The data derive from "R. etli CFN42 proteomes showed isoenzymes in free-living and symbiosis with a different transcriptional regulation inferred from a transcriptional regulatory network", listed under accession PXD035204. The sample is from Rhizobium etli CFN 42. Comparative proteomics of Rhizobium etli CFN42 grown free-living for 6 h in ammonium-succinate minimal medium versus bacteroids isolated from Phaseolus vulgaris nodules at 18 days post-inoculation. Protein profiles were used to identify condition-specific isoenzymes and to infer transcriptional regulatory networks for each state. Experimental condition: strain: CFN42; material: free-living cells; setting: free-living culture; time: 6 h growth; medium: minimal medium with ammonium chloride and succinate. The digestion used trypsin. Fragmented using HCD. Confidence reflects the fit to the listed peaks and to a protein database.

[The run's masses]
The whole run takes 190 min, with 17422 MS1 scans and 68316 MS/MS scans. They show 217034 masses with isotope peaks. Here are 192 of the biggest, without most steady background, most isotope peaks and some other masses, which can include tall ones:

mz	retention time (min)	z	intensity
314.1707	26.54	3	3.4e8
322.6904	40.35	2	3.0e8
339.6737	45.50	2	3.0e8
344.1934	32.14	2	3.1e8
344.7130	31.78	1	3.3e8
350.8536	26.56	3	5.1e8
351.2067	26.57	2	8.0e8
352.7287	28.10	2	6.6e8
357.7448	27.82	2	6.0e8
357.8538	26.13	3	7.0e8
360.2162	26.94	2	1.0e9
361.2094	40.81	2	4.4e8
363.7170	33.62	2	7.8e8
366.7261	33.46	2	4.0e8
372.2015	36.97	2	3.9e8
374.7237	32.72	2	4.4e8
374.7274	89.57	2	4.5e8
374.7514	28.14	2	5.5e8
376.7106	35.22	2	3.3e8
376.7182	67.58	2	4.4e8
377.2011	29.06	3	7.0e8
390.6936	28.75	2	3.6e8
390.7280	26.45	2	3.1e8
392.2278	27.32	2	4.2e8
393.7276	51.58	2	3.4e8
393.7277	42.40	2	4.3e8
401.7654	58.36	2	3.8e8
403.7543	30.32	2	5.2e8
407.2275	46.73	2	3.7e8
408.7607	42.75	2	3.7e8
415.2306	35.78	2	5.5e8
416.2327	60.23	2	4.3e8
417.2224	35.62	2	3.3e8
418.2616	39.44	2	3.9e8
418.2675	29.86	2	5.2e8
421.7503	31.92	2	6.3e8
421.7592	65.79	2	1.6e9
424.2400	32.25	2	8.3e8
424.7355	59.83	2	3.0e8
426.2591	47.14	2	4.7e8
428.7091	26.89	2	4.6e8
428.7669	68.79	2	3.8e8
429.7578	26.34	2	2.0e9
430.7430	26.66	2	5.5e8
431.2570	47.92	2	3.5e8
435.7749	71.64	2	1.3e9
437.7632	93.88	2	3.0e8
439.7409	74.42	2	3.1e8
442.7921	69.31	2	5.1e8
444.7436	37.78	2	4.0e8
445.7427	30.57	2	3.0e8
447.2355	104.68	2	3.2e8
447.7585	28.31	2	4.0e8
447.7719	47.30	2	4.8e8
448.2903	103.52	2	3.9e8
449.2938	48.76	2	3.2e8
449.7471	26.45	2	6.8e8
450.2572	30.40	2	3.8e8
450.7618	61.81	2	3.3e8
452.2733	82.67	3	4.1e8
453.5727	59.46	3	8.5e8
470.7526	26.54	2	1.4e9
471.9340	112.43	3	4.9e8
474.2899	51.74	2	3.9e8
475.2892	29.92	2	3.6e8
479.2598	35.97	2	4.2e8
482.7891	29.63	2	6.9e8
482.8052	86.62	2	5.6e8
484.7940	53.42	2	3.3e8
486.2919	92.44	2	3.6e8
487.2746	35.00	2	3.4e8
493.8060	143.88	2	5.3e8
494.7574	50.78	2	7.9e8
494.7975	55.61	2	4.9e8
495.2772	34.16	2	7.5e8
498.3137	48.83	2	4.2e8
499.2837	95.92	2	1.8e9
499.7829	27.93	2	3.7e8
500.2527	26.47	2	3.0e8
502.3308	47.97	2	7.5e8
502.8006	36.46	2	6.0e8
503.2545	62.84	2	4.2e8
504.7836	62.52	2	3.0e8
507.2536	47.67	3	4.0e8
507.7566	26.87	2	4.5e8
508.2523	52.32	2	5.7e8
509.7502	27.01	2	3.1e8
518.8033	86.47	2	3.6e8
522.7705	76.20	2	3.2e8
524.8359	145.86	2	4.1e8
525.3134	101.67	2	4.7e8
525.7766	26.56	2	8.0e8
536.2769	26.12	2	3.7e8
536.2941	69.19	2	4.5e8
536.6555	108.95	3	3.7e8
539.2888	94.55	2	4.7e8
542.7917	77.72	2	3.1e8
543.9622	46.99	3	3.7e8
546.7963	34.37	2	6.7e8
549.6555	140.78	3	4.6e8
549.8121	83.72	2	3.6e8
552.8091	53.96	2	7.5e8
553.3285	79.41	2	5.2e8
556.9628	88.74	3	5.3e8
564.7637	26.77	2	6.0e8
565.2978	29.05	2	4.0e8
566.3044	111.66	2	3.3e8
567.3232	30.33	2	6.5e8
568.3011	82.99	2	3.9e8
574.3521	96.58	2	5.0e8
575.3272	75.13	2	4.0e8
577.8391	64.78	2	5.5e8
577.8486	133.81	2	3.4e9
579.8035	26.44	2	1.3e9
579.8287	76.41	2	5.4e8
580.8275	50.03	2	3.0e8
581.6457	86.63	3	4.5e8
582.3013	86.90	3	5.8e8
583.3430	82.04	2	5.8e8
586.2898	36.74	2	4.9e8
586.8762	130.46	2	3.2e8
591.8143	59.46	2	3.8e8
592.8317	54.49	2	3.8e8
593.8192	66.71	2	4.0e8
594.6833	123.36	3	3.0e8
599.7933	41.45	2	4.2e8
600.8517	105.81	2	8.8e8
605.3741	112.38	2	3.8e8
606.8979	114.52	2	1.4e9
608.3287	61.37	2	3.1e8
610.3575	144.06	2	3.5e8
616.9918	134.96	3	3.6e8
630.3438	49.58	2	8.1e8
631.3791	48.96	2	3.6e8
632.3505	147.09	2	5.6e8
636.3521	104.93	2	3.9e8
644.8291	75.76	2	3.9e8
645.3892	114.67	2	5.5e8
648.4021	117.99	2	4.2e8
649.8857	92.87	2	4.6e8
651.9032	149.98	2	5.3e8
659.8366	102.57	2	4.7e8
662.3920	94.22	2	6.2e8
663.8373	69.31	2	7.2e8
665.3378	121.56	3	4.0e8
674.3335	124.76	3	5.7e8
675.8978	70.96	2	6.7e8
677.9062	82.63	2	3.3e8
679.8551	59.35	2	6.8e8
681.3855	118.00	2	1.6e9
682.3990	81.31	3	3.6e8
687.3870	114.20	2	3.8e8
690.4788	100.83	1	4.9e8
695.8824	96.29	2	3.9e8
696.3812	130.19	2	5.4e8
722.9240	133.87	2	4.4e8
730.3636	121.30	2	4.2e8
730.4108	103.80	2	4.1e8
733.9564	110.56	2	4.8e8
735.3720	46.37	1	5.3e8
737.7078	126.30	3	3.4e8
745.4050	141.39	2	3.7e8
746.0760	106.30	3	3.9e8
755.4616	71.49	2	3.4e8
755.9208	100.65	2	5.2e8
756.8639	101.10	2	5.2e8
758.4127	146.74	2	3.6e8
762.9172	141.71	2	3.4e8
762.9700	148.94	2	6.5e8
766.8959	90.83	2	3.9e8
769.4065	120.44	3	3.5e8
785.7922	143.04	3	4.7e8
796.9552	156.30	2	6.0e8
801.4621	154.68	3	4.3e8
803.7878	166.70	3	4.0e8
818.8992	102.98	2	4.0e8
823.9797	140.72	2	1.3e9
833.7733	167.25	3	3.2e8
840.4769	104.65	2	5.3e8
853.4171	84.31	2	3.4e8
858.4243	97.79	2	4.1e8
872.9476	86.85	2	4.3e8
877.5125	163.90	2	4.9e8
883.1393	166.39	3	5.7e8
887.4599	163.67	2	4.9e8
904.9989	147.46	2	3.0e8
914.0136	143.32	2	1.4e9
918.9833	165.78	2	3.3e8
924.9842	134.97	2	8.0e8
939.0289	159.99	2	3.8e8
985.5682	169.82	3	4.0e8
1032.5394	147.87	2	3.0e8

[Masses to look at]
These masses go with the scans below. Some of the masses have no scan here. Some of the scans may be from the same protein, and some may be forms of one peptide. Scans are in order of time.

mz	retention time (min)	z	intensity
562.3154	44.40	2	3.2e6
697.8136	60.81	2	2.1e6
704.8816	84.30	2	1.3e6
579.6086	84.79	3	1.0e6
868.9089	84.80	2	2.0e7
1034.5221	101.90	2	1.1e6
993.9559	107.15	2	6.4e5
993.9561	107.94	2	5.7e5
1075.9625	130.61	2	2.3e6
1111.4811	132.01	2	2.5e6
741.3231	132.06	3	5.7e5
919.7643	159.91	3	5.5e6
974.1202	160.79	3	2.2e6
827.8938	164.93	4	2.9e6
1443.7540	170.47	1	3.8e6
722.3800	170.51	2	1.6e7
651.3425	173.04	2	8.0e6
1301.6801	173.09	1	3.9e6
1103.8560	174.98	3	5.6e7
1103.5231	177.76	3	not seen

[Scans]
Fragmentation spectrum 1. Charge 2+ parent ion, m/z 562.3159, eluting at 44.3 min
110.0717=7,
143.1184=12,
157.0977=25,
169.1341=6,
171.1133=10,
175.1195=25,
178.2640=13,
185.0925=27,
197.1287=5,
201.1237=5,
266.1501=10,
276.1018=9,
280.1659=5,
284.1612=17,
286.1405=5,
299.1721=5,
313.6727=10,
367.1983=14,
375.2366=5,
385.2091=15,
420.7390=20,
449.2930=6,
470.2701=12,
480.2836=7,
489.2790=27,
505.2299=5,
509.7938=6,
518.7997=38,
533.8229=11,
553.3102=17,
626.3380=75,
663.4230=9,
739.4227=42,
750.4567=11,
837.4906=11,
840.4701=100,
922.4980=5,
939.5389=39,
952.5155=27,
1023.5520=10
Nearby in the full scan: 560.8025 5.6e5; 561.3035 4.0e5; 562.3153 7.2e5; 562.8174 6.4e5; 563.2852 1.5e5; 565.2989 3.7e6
Fragment matches: 175.1195 [y1 +R]; 375.2366 [y3 +SI]; 489.2790 [y4 +N]; 626.3380 [y5 +H]; 313.6727 [y5^2]; 739.4227 [y6 +L]; 840.4701 [y7 +T]; 420.7390 [y7^2]; 939.5389 [y8 +V]; 470.2701 [y8^2]; 518.7997 [y9^2 +P]; 185.0925 [b2 +SP]; 284.1612 [b3 +V]; 385.2091 [b4 +T]; 509.7938 [y9-H2O^2]; 266.1501 [b3-H2O]; 367.1983 [b4-H2O]; 480.2836 [b5-H2O]; 157.0977 [a2]; 553.3102 [parent-H2O^2]; 169.1341 [int. PV-CO]; 197.1287 [int. PV]; 201.1237 [int. VT]; 110.0717 [Imm-H]
Peptide matches:
  SPVTLHNSIR (weak)
  SPVTLHNSLR (weak)
Source protein: Porin (ropAch1, Q2KAI4)

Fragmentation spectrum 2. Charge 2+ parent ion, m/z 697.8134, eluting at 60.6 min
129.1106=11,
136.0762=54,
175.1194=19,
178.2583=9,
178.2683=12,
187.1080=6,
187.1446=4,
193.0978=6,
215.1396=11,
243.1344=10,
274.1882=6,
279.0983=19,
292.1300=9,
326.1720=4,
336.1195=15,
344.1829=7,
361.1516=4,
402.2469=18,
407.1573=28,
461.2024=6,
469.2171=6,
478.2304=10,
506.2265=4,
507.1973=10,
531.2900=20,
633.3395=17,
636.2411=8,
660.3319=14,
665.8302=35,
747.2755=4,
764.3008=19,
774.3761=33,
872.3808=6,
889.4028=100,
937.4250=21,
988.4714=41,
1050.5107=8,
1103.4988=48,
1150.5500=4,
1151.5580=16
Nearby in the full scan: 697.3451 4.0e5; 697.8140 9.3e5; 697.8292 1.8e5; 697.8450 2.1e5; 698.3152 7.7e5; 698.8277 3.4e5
Fragment matches: 175.1194 [y1 +R]; 274.1882 [y2 +V]; 402.2469 [y4 +GA]; 531.2900 [y5 +E]; 660.3319 [y6 +E]; 774.3761 [y7 +N]; 889.4028 [y8 +D]; 988.4714 [y9 +V]; 1103.4988 [y10 +D]; 292.1300 [b3 +AGY]; 407.1573 [b4 +D]; 506.2265 [b5 +V]; 872.3808 [y8-NH3]; 478.2304 [a5]; 279.0983 [int. YD]; 336.1195 [int. GYD]; 136.0762 [Imm-Y]
Peptide matches:
  AGYDVDNEEGAVR (very strong)
Source protein: Porin (ropAch1, Q2KAI4)

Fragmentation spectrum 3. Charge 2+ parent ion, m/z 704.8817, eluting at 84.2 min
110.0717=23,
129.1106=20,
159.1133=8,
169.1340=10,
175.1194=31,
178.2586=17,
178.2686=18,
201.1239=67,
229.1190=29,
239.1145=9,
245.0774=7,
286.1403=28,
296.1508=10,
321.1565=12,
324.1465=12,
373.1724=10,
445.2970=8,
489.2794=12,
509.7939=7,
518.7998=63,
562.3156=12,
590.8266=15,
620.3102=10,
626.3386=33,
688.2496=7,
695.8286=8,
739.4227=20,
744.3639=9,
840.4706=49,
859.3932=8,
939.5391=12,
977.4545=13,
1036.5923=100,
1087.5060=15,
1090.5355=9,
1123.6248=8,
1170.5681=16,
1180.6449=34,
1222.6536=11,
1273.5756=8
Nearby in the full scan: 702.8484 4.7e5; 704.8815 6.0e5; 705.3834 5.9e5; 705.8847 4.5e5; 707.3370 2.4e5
Fragment matches: 175.1194 [y1 +R]; 489.2794 [y4 +NSI]; 626.3386 [y5 +H]; 739.4227 [y6 +L]; 840.4706 [y7 +T]; 939.5391 [y8 +V]; 1036.5923 [y9 +P]; 518.7998 [y9^2]; 1123.6248 [y10 +S]; 562.3156 [y10^2]; 1180.6449 [y11 +G]; 590.8266 [y11^2]; 229.1190 [b2 +DI]; 286.1403 [b3 +G]; 373.1724 [b4 +S]; 509.7939 [y9-H2O^2]; 201.1239 [a2]; 110.0717 [Imm-H]
Peptide matches:
  DIGSPVTLHNSIR (weak)
  DIGSPVTLHNSLR (weak)
Source protein: Porin (ropAch1, Q2KAI4)

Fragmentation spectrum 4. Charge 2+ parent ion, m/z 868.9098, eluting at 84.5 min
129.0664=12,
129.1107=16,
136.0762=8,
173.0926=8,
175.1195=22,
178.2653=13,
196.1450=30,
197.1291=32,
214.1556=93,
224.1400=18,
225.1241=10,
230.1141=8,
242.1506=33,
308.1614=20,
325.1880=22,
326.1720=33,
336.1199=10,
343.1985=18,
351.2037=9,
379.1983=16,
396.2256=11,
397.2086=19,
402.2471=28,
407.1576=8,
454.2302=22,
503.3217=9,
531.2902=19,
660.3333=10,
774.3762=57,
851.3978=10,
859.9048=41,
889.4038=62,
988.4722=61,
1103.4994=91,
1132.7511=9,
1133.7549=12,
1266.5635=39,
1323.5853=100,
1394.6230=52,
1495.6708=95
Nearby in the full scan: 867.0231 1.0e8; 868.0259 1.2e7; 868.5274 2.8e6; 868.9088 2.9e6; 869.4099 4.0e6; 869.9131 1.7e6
Against scan 2, this peptide measures about 342.19 Da heavier. Recurring here: that scan's y1, y4, y5, y6, y7, y8, y9 and y10.
Fragment matches: 175.1195 [y1 +R]; 402.2471 [y4 +GAV]; 531.2902 [y5 +E]; 660.3333 [y6 +E]; 774.3762 [y7 +N]; 889.4038 [y8 +D]; 988.4722 [y9 +V]; 1103.4994 [y10 +D]; 1266.5635 [y11 +Y]; 1323.5853 [y12 +G]; 1394.6230 [y13 +A]; 1495.6708 [y14 +T]; 242.1506 [b2 +QI]; 343.1985 [b3 +T]; 224.1400 [b2-H2O]; 225.1241 [b2-NH3]; 325.1880 [b3-H2O]; 326.1720 [b3-NH3]; 396.2256 [b4-H2O]; 397.2086 [b4-NH3]; 454.2302 [b5-NH3]; 214.1556 [a2]; 859.9048 [parent-H2O^2]; 129.0664 [int. AG]; 173.0926 [int. TA]; 230.1141 [int. TAG]; 336.1199 [int. GYD]; 407.1576 [int. AGYD]; 136.0762 [Imm-Y]
Peptide matches:
  QITAGYDVDNEEGAVR (very strong)
Source protein: Porin (ropAch1, Q2KAI4)

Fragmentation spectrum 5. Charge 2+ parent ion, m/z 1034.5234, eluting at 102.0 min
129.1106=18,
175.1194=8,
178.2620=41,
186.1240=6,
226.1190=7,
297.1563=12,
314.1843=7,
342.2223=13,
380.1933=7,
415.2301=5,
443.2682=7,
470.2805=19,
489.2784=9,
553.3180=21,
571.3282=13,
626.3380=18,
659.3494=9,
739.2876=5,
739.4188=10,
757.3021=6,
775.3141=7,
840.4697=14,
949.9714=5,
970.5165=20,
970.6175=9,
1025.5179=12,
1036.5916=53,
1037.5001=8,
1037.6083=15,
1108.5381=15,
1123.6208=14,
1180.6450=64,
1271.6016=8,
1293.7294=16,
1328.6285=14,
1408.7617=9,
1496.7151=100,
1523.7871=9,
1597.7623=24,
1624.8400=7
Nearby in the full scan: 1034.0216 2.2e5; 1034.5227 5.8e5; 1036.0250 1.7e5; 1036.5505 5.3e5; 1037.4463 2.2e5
Fragment matches: 175.1194 [y1 +R]; 489.2784 [y4 +NSI]; 626.3380 [y5 +H]; 739.4188 [y6 +L]; 840.4697 [y7 +T]; 1036.5916 [y9 +PV]; 1123.6208 [y10 +S]; 1180.6450 [y11 +G]; 1293.7294 [y12 +I]; 1408.7617 [y13 +D]; 1523.7871 [y14 +D]; 1624.8400 [y15 +T]; 775.3141 [b8]; 297.1563 [b4-H2O]; 757.3021 [b8-H2O]; 1025.5179 [parent-H2O^2]
Peptide matches:
  GLSGETDDIGSPVTLHNSIR (weak)
  GLSGETDDIGSPVTLHNSLR (weak)
Source protein: Porin (ropAch1, Q2KAI4)

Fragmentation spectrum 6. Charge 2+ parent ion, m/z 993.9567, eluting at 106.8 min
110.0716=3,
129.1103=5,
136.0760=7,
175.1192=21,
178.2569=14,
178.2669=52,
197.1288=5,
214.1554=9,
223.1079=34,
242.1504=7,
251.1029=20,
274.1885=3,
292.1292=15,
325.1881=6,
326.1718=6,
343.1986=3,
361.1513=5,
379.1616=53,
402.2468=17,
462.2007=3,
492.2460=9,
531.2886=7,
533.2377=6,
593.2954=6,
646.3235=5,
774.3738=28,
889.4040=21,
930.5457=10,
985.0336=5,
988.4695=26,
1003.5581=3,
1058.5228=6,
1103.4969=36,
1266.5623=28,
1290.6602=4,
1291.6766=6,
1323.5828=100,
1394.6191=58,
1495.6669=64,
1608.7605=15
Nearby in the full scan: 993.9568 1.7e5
Relative to scan 4, the neutral mass is about 250.09 Da heavier. Recurring here: that scan's y7, y8, y9, y10, y11, y12, y13 and y14. Shifted by that mass: that scan's b2 to 492.2460 (b4 here), b3 to 593.2954 (b5 here).
Fragment matches: 175.1192 [y1 +R]; 274.1885 [y2 +V]; 402.2468 [y4 +GA]; 531.2886 [y5 +E]; 774.3738 [y7 +NE]; 889.4040 [y8 +D]; 988.4695 [y9 +V]; 1103.4969 [y10 +D]; 1266.5623 [y11 +Y]; 1323.5828 [y12 +G]; 1394.6191 [y13 +A]; 1495.6669 [y14 +T]; 1608.7605 [y15 +I]; 251.1029 [b2 +SY]; 379.1616 [b3 +Q]; 492.2460 [b4 +I]; 593.2954 [b5 +T]; 361.1513 [b3-H2O]; 646.3235 [b6-H2O]; 223.1079 [a2]; 214.1554 [int. QI-CO]; 242.1504 [int. QI]; 292.1292 [int. YQ]; 325.1881 [int. QIT-H2O]; 343.1986 [int. QIT]; 136.0760 [Imm-Y]
Peptide matches:
  SYQITAGYDVDNEEGAVR (very strong)
Source protein: Porin (ropAch1, Q2KAI4)

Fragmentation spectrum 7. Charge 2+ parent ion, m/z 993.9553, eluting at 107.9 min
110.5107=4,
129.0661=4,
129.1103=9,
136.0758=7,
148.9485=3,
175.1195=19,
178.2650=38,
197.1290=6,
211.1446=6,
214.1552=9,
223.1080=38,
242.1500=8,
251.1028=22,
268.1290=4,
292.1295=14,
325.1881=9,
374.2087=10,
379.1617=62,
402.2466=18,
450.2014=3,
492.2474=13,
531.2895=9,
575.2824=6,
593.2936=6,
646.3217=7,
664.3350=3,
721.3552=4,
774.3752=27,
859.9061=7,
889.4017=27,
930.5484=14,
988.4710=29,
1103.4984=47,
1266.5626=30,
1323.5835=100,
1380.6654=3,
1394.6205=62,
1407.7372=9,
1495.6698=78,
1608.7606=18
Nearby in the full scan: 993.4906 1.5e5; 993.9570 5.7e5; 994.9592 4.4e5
Same precursor as scan 6. The peaks in common include scan 6's y8, y9, y10, y11, y12, y13, y14 and y15.
Fragment matches: 175.1195 [y1 +R]; 402.2466 [y4 +GAV]; 531.2895 [y5 +E]; 774.3752 [y7 +NE]; 889.4017 [y8 +D]; 988.4710 [y9 +V]; 1103.4984 [y10 +D]; 1266.5626 [y11 +Y]; 1323.5835 [y12 +G]; 1394.6205 [y13 +A]; 1495.6698 [y14 +T]; 1608.7606 [y15 +I]; 251.1028 [b2 +SY]; 379.1617 [b3 +Q]; 492.2474 [b4 +I]; 593.2936 [b5 +T]; 664.3350 [b6 +A]; 721.3552 [b7 +G]; 859.9061 [y16-H2O^2]; 575.2824 [b5-H2O]; 646.3217 [b6-H2O]; 223.1080 [a2]; 129.0661 [int. AG]; 214.1552 [int. QI-CO]; 242.1500 [int. QI]; 292.1295 [int. YQ]; 136.0758 [Imm-Y]
Peptide matches:
  SYQITAGYDVDNEEGAVR (very strong)
Source protein: Porin (ropAch1, Q2KAI4)

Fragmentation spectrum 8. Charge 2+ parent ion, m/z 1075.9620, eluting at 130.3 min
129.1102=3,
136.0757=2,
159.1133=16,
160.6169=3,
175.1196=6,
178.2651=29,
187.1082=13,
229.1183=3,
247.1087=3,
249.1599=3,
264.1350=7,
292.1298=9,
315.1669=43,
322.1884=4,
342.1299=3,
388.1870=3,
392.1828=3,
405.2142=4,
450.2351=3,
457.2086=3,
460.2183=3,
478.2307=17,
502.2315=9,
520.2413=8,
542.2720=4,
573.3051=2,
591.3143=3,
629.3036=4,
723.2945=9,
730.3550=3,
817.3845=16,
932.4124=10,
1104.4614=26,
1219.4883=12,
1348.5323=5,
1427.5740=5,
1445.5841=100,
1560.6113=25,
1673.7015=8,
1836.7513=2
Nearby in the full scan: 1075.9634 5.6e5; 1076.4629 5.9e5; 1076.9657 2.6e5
Fragment matches: 175.1196 [y1 +R]; 322.1884 [y2 +F]; 542.2720 [y4 +GY]; 629.3036 [y5 +S]; 730.3550 [y6 +T]; 817.3845 [y7 +S]; 932.4124 [y8 +D]; 1104.4614 [y10 +GD]; 1348.5323 [y12 +ED]; 1445.5841 [y13 +P]; 723.2945 [y13^2]; 1560.6113 [y14 +D]; 1673.7015 [y15 +L]; 1836.7513 [y16 +Y]; 187.1082 [b2 +SV]; 315.1669 [b3 +Q]; 478.2307 [b4 +Y]; 591.3143 [b5 +L]; 1427.5740 [y13-H2O]; 460.2183 [b4-H2O]; 573.3051 [b5-H2O]; 159.1133 [a2]; 450.2351 [a4]; 229.1183 [int. LD]; 264.1350 [int. QY-CO]; 292.1298 [int. QY]; 342.1299 [int. DPE]; 392.1828 [int. YLD]; 405.2142 [int. QYL]; 520.2413 [int. QYLD]; 136.0757 [Imm-Y]
Peptide matches:
  SVQYLDPEDGDDSTSGYFR (very strong)
Source protein: Porin (ropAch1, Q2KAI4)

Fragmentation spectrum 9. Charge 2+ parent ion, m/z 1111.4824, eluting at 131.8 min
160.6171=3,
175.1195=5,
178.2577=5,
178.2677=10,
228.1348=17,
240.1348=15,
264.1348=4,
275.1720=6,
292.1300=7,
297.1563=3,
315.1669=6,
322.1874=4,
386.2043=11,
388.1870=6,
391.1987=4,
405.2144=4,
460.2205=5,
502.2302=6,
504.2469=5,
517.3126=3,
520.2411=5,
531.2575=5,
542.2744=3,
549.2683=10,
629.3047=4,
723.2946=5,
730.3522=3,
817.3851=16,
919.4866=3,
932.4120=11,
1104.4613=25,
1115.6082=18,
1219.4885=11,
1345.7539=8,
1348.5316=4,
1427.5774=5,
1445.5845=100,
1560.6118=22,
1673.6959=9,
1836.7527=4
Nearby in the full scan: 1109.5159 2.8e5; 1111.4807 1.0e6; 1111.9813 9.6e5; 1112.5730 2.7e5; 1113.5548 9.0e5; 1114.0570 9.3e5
Compared with scan 8, this peptide measures about 71.04 Da heavier. Recurring here: scan 8's y8, y10, y12, y13, y13^2, y14, y15 and y16. Shifted by that mass: that scan's b3 to 386.2043 (b4 here), b4 to 549.2683 (b5 here).
Fragment matches: 175.1195 [y1 +R]; 322.1874 [y2 +F]; 542.2744 [y4 +GY]; 629.3047 [y5 +S]; 730.3522 [y6 +T]; 817.3851 [y7 +S]; 932.4120 [y8 +D]; 1104.4613 [y10 +GD]; 1219.4885 [y11 +D]; 1348.5316 [y12 +E]; 1445.5845 [y13 +P]; 723.2946 [y13^2]; 1560.6118 [y14 +D]; 1673.6959 [y15 +L]; 1836.7527 [y16 +Y]; 386.2043 [b4]; 549.2683 [b5 +Y]; 1427.5774 [y13-H2O]; 240.1348 [b3-H2O]; 531.2575 [b5-H2O]; 228.1348 [int. VQ]; 264.1348 [int. QY-CO]; 292.1300 [int. QY]; 297.1563 [int. SVQ-H2O]; 315.1669 [int. SVQ]; 391.1987 [int. VQY]; 405.2144 [int. QYL]; 520.2411 [int. QYLD]
Peptide matches:
  ASVQYLDPEDGDDSTSGYFR (very strong)
Source protein: Porin (ropAch1, Q2KAI4)

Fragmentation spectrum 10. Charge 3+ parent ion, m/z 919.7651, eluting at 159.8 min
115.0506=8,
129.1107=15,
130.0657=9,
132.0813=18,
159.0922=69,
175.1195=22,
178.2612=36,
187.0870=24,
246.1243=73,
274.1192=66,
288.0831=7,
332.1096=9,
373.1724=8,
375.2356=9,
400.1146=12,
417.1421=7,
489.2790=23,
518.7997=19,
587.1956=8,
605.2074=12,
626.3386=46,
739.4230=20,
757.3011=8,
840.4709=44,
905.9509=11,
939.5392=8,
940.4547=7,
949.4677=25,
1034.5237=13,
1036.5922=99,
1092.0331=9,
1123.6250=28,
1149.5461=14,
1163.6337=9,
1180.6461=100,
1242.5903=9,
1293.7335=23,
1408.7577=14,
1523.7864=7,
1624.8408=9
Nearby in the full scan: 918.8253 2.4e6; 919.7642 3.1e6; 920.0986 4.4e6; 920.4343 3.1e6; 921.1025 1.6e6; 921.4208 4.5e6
Fragment matches: 175.1195 [y1 +R]; 375.2356 [y3 +SI]; 489.2790 [y4 +N]; 626.3386 [y5 +H]; 739.4230 [y6 +L]; 840.4709 [y7 +T]; 939.5392 [y8 +V]; 1036.5922 [y9 +P]; 518.7997 [y9^2]; 1123.6250 [y10 +S]; 1180.6461 [y11 +G]; 1293.7335 [y12 +I]; 1408.7577 [y13 +D]; 1523.7864 [y14 +D]; 1624.8408 [y15 +T]; 905.9509 [y17^2 +GE]; 949.4677 [y18^2 +S]; 1034.5237 [y20^2 +GL]; 1092.0331 [y21^2 +D]; 1149.5461 [y22^2 +D]; 1242.5903 [y23^2 +W]; 274.1192 [b2 +SW]; 940.4547 [y18-H2O^2]; 246.1243 [a2]; 288.0831 [int. DDG]; 332.1096 [int. TDD]; 373.1724 [int. DGLS]; 417.1421 [int. WDD]; 159.0922 [Imm-W]
Peptide matches:
  SWWDDGLSGETDDIGSPVTLHNSIR (weak)
  SWWDDGLSGETDDIGSPVTLHNSLR (weak)
Source protein: Porin (ropAch1, Q2KAI4)

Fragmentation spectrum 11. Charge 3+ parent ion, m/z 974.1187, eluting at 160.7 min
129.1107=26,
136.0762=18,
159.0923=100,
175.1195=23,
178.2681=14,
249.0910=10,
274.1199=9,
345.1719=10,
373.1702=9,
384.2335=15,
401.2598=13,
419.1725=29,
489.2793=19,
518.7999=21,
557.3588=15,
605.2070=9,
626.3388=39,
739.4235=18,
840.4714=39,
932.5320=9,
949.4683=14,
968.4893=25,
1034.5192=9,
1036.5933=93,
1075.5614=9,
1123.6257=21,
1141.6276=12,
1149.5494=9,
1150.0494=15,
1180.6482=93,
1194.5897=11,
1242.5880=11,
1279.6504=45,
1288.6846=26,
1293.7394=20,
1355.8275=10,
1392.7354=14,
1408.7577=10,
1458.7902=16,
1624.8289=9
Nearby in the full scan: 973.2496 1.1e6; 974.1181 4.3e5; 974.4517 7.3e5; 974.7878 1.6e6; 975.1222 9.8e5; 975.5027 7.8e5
Fragment matches: 175.1195 [y1 +R]; 489.2793 [y4 +NSI]; 626.3388 [y5 +H]; 739.4235 [y6 +L]; 840.4714 [y7 +T]; 1036.5933 [y9 +PV]; 518.7999 [y9^2]; 1123.6257 [y10 +S]; 1180.6482 [y11 +G]; 1293.7394 [y12 +I]; 1408.7577 [y13 +D]; 1624.8289 [y15 +TD]; 949.4683 [y18^2 +SGE]; 1034.5192 [y20^2 +GL]; 1149.5494 [y22^2 +DD]; 1242.5880 [y23^2 +W]; 419.1725 [b3-H2O]; 274.1199 [int. SW]; 345.1719 [int. WW-CO]; 373.1702 [int. WW]; 136.0762 [Imm-Y]; 159.0923 [Imm-W]; 1150.0494 [y22^2 iso1]
Peptide matches:
  YSWWDDGLSGETDDIGSPVTLHNSIR (weak)
  YSWWDDGLSGETDDIGSPVTLHNSLR (weak)
Source protein: Porin (ropAch1, Q2KAI4)

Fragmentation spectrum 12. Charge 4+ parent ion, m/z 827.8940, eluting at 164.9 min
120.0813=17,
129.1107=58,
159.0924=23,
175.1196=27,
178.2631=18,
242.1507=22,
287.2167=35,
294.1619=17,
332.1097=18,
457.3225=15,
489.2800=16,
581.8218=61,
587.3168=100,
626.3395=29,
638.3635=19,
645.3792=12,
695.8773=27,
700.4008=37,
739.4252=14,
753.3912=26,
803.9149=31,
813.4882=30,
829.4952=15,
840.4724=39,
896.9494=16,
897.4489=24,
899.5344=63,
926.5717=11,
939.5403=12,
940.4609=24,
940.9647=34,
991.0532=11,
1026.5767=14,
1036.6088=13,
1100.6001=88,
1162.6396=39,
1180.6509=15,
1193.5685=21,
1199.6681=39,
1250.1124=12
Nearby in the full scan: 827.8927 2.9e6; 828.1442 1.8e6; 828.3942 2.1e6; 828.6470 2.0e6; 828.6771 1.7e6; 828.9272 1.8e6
Fragment matches: 175.1196 [y1 +R]; 489.2800 [y4 +NSI]; 626.3395 [y5 +H]; 739.4252 [y6 +L]; 840.4724 [y7 +T]; 939.5403 [y8 +V]; 1180.6509 [y11 +GSP]; 242.1507 [b3 +AGL]; 1162.6396 [y11-H2O]; 581.8218 [y11-H2O^2]; 638.3635 [y12-H2O^2]; 695.8773 [y13-H2O^2]; 753.3912 [y14-H2O^2]; 803.9149 [y15-H2O^2]; 896.9494 [y17-H2O^2]; 897.4489 [y17-NH3^2]; 940.4609 [y18-H2O^2]; 940.9647 [y18-NH3^2]; 332.1097 [int. TDD]; 120.0813 [Imm-F]; 159.0924 [Imm-W]
Peptide matches:
  AGLFYSWWDDGLSGETDDIGSPVTLHNSIR (weak)
  AGLFYSWWDDGLSGETDDIGSPVTLHNSLR (very weak)
Source protein: Porin (ropAch1, Q2KAI4)

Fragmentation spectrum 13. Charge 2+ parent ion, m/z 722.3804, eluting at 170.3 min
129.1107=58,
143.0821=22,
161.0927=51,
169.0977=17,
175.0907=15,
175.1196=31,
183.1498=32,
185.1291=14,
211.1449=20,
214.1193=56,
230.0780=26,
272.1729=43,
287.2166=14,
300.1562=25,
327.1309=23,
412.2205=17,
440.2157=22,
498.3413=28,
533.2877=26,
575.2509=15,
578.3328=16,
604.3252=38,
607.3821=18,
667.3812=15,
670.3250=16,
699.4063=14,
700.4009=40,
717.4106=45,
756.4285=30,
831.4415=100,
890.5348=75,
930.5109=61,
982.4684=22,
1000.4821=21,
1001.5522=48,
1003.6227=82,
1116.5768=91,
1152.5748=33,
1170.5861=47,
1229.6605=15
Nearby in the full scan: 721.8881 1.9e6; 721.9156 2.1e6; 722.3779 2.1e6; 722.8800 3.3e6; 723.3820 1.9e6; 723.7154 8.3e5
Fragment matches: 161.0927 [y2 +AA]; 699.4063 [y8]; 756.4285 [y9 +G]; 575.2509 [b6]; 1000.4821 [b11]; 1170.5861 [b13 +LG]; 143.0821 [y2-H2O]; 670.3250 [b7-H2O]; 982.4684 [b11-H2O]; 1152.5748 [b13-H2O]; 175.0907 [a2]
Peptide matches:
  AMGTVDIGPGTLGLAA (strong)
Source protein: Porin (ropAch1, Q2KAI4)

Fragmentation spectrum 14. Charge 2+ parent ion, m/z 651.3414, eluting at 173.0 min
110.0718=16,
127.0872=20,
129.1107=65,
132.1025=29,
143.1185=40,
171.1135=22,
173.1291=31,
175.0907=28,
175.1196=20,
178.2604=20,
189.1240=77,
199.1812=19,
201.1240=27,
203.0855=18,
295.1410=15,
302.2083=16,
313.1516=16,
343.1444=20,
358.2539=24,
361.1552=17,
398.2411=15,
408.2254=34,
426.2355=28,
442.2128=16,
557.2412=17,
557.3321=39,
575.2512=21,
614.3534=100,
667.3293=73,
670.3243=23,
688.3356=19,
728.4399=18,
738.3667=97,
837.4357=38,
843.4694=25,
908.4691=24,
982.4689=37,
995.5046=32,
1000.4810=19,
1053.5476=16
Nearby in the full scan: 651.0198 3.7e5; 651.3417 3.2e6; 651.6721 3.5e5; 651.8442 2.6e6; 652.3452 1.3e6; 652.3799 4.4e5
Relative to scan 13, the neutral mass is about 142.08 Da lighter. The peaks in common include that scan's b6 and b11. Shifted by that mass: scan 13's y8 to 557.3321 (y6 here), y9 to 614.3534 (y7 here).
Fragment matches: 132.1025 [y1 +L]; 189.1240 [y2 +G]; 302.2083 [y3 +L]; 557.3321 [y6 +PGT]; 614.3534 [y7 +G]; 203.0855 [b2 +AM]; 361.1552 [b4 +GT]; 575.2512 [b6 +VD]; 688.3356 [b7 +I]; 1000.4810 [b11]; 171.1135 [y2-H2O]; 343.1444 [b4-H2O]; 442.2128 [b5-H2O]; 557.2412 [b6-H2O]; 670.3243 [b7-H2O]; 982.4689 [b11-H2O]; 175.0907 [a2]; 173.1291 [int. TV-CO]; 201.1240 [int. TV]; 313.1516 [int. GPGT]; 426.2355 [int. PGTLG]
Peptide matches:
  AMGTVDIGPGTLGL (very strong)
Source protein: Porin (ropAch1, Q2KAI4)

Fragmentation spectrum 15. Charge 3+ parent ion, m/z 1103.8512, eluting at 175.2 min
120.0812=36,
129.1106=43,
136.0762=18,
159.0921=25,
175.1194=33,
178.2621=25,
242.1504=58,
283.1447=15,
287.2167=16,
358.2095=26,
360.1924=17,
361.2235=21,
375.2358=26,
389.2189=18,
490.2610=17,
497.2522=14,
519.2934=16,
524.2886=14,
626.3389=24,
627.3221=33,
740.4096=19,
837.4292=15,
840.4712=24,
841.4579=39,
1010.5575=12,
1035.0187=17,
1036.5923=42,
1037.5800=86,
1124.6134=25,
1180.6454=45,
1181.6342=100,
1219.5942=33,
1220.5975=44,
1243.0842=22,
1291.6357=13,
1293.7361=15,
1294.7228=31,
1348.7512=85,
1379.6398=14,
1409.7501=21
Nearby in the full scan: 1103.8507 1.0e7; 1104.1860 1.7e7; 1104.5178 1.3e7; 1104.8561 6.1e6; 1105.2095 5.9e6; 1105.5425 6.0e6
Fragment matches: 175.1194 [y1 +R]; 375.2358 [y3 +SI]; 490.2610 [y4 +N(deam)]; 627.3221 [y5 +H]; 740.4096 [y6 +L]; 841.4579 [y7 +T]; 1037.5800 [y9 +PV]; 519.2934 [y9^2]; 1124.6134 [y10 +S]; 1181.6342 [y11 +G]; 1294.7228 [y12 +I]; 1409.7501 [y13 +D]; 1035.0187 [y20^2]; 1243.0842 [y23^2 +WDD]; 1379.6398 [y25^2 +SW]; 242.1504 [b3 +AGL]; 389.2189 [b4 +F]; 358.2095 [y3-NH3]; 361.2235 [a4]; 120.0812 [Imm-F]; 136.0762 [Imm-Y]; 159.0921 [Imm-W]
Peptide matches:
  AGLFYSWWDDGLSGETDDIGSPVTLHN(deam)SIR (weak)
  AGLFYSWWDDGLSGETDDIGSPVTLHN(deam)SLR (weak)
Source protein: Porin (ropAch1, Q2KAI4)

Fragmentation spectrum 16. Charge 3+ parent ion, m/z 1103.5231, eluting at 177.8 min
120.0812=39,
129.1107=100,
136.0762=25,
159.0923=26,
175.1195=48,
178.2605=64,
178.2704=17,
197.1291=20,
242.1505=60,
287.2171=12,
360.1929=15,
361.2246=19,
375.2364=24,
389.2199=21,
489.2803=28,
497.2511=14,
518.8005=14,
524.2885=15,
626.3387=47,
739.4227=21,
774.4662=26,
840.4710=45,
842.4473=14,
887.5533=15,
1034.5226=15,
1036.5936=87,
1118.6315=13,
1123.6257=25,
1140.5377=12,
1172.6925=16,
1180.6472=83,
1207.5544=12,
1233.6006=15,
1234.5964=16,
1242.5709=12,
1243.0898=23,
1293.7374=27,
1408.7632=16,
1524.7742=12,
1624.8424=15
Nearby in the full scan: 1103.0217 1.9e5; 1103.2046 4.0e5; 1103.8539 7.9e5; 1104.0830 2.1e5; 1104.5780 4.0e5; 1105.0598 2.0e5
Fragment matches: 175.1195 [y1 +R]; 375.2364 [y3 +SI]; 489.2803 [y4 +N]; 626.3387 [y5 +H]; 739.4227 [y6 +L]; 840.4710 [y7 +T]; 1036.5936 [y9 +PV]; 518.8005 [y9^2]; 1123.6257 [y10 +S]; 1180.6472 [y11 +G]; 1293.7374 [y12 +I]; 1408.7632 [y13 +D]; 1624.8424 [y15 +TD]; 1034.5226 [y20^2]; 242.1505 [b3 +AGL]; 389.2199 [b4 +F]; 1140.5377 [y22-H2O^2]; 361.2246 [a4]; 197.1291 [int. PV]; 120.0812 [Imm-F]; 136.0762 [Imm-Y]; 159.0923 [Imm-W]
Peptide matches:
  AGLFYSWWDDGLSGETDDIGSPVTLHNSIR (weak)
  AGLFYSWWDDGLSGETDDIGSPVTLHNSLR (very weak)
Source protein: Porin (ropAch1, Q2KAI4)

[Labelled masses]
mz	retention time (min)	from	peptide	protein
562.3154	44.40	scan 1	SPVTLHNSIR (I or L uncertain)	ropAch1
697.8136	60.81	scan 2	AGYDVDNEEGAVR	ropAch1
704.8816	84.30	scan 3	DIGSPVTLHNSIR (I or L uncertain)	ropAch1
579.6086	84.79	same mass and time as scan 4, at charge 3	QITAGYDVDNEEGAVR	ropAch1
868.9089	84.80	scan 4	QITAGYDVDNEEGAVR	ropAch1
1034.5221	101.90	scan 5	GLSGETDDIGSPVTLHNSIR (I or L uncertain)	ropAch1
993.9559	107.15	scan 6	SYQITAGYDVDNEEGAVR	ropAch1
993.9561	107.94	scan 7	SYQITAGYDVDNEEGAVR	ropAch1
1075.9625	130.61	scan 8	SVQYLDPEDGDDSTSGYFR	ropAch1
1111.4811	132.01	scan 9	ASVQYLDPEDGDDSTSGYFR	ropAch1
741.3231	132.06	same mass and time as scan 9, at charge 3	ASVQYLDPEDGDDSTSGYFR	ropAch1
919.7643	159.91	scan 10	SWWDDGLSGETDDIGSPVTLHNSIR (I or L uncertain)	ropAch1
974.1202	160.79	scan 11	YSWWDDGLSGETDDIGSPVTLHNSIR (I or L uncertain)	ropAch1
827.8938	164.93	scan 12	AGLFYSWWDDGLSGETDDIGSPVTLHNSIR (I or L uncertain)	ropAch1
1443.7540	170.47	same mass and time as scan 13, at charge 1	AMGTVDIGPGTLGLAA	ropAch1
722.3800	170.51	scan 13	AMGTVDIGPGTLGLAA	ropAch1
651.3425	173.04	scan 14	AMGTVDIGPGTLGL	ropAch1
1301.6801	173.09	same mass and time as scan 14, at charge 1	AMGTVDIGPGTLGL	ropAch1
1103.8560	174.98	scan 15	AGLFYSWWDDGLSGETDDIGSPVTLHN(deam)SIR (I or L uncertain)	ropAch1
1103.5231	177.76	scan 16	AGLFYSWWDDGLSGETDDIGSPVTLHNSIR (I or L uncertain)	ropAch1

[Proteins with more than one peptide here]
- Scans 1, 2, 3, 4, 5, 6, 7, 8, 9, 10, 11, 12, 13, 14, 15 and 16: 13 peptides of Porin (ropAch1, Q2KAI4). These scans cover residues 137-166, 211-244 and 316-335 of its 340 residues.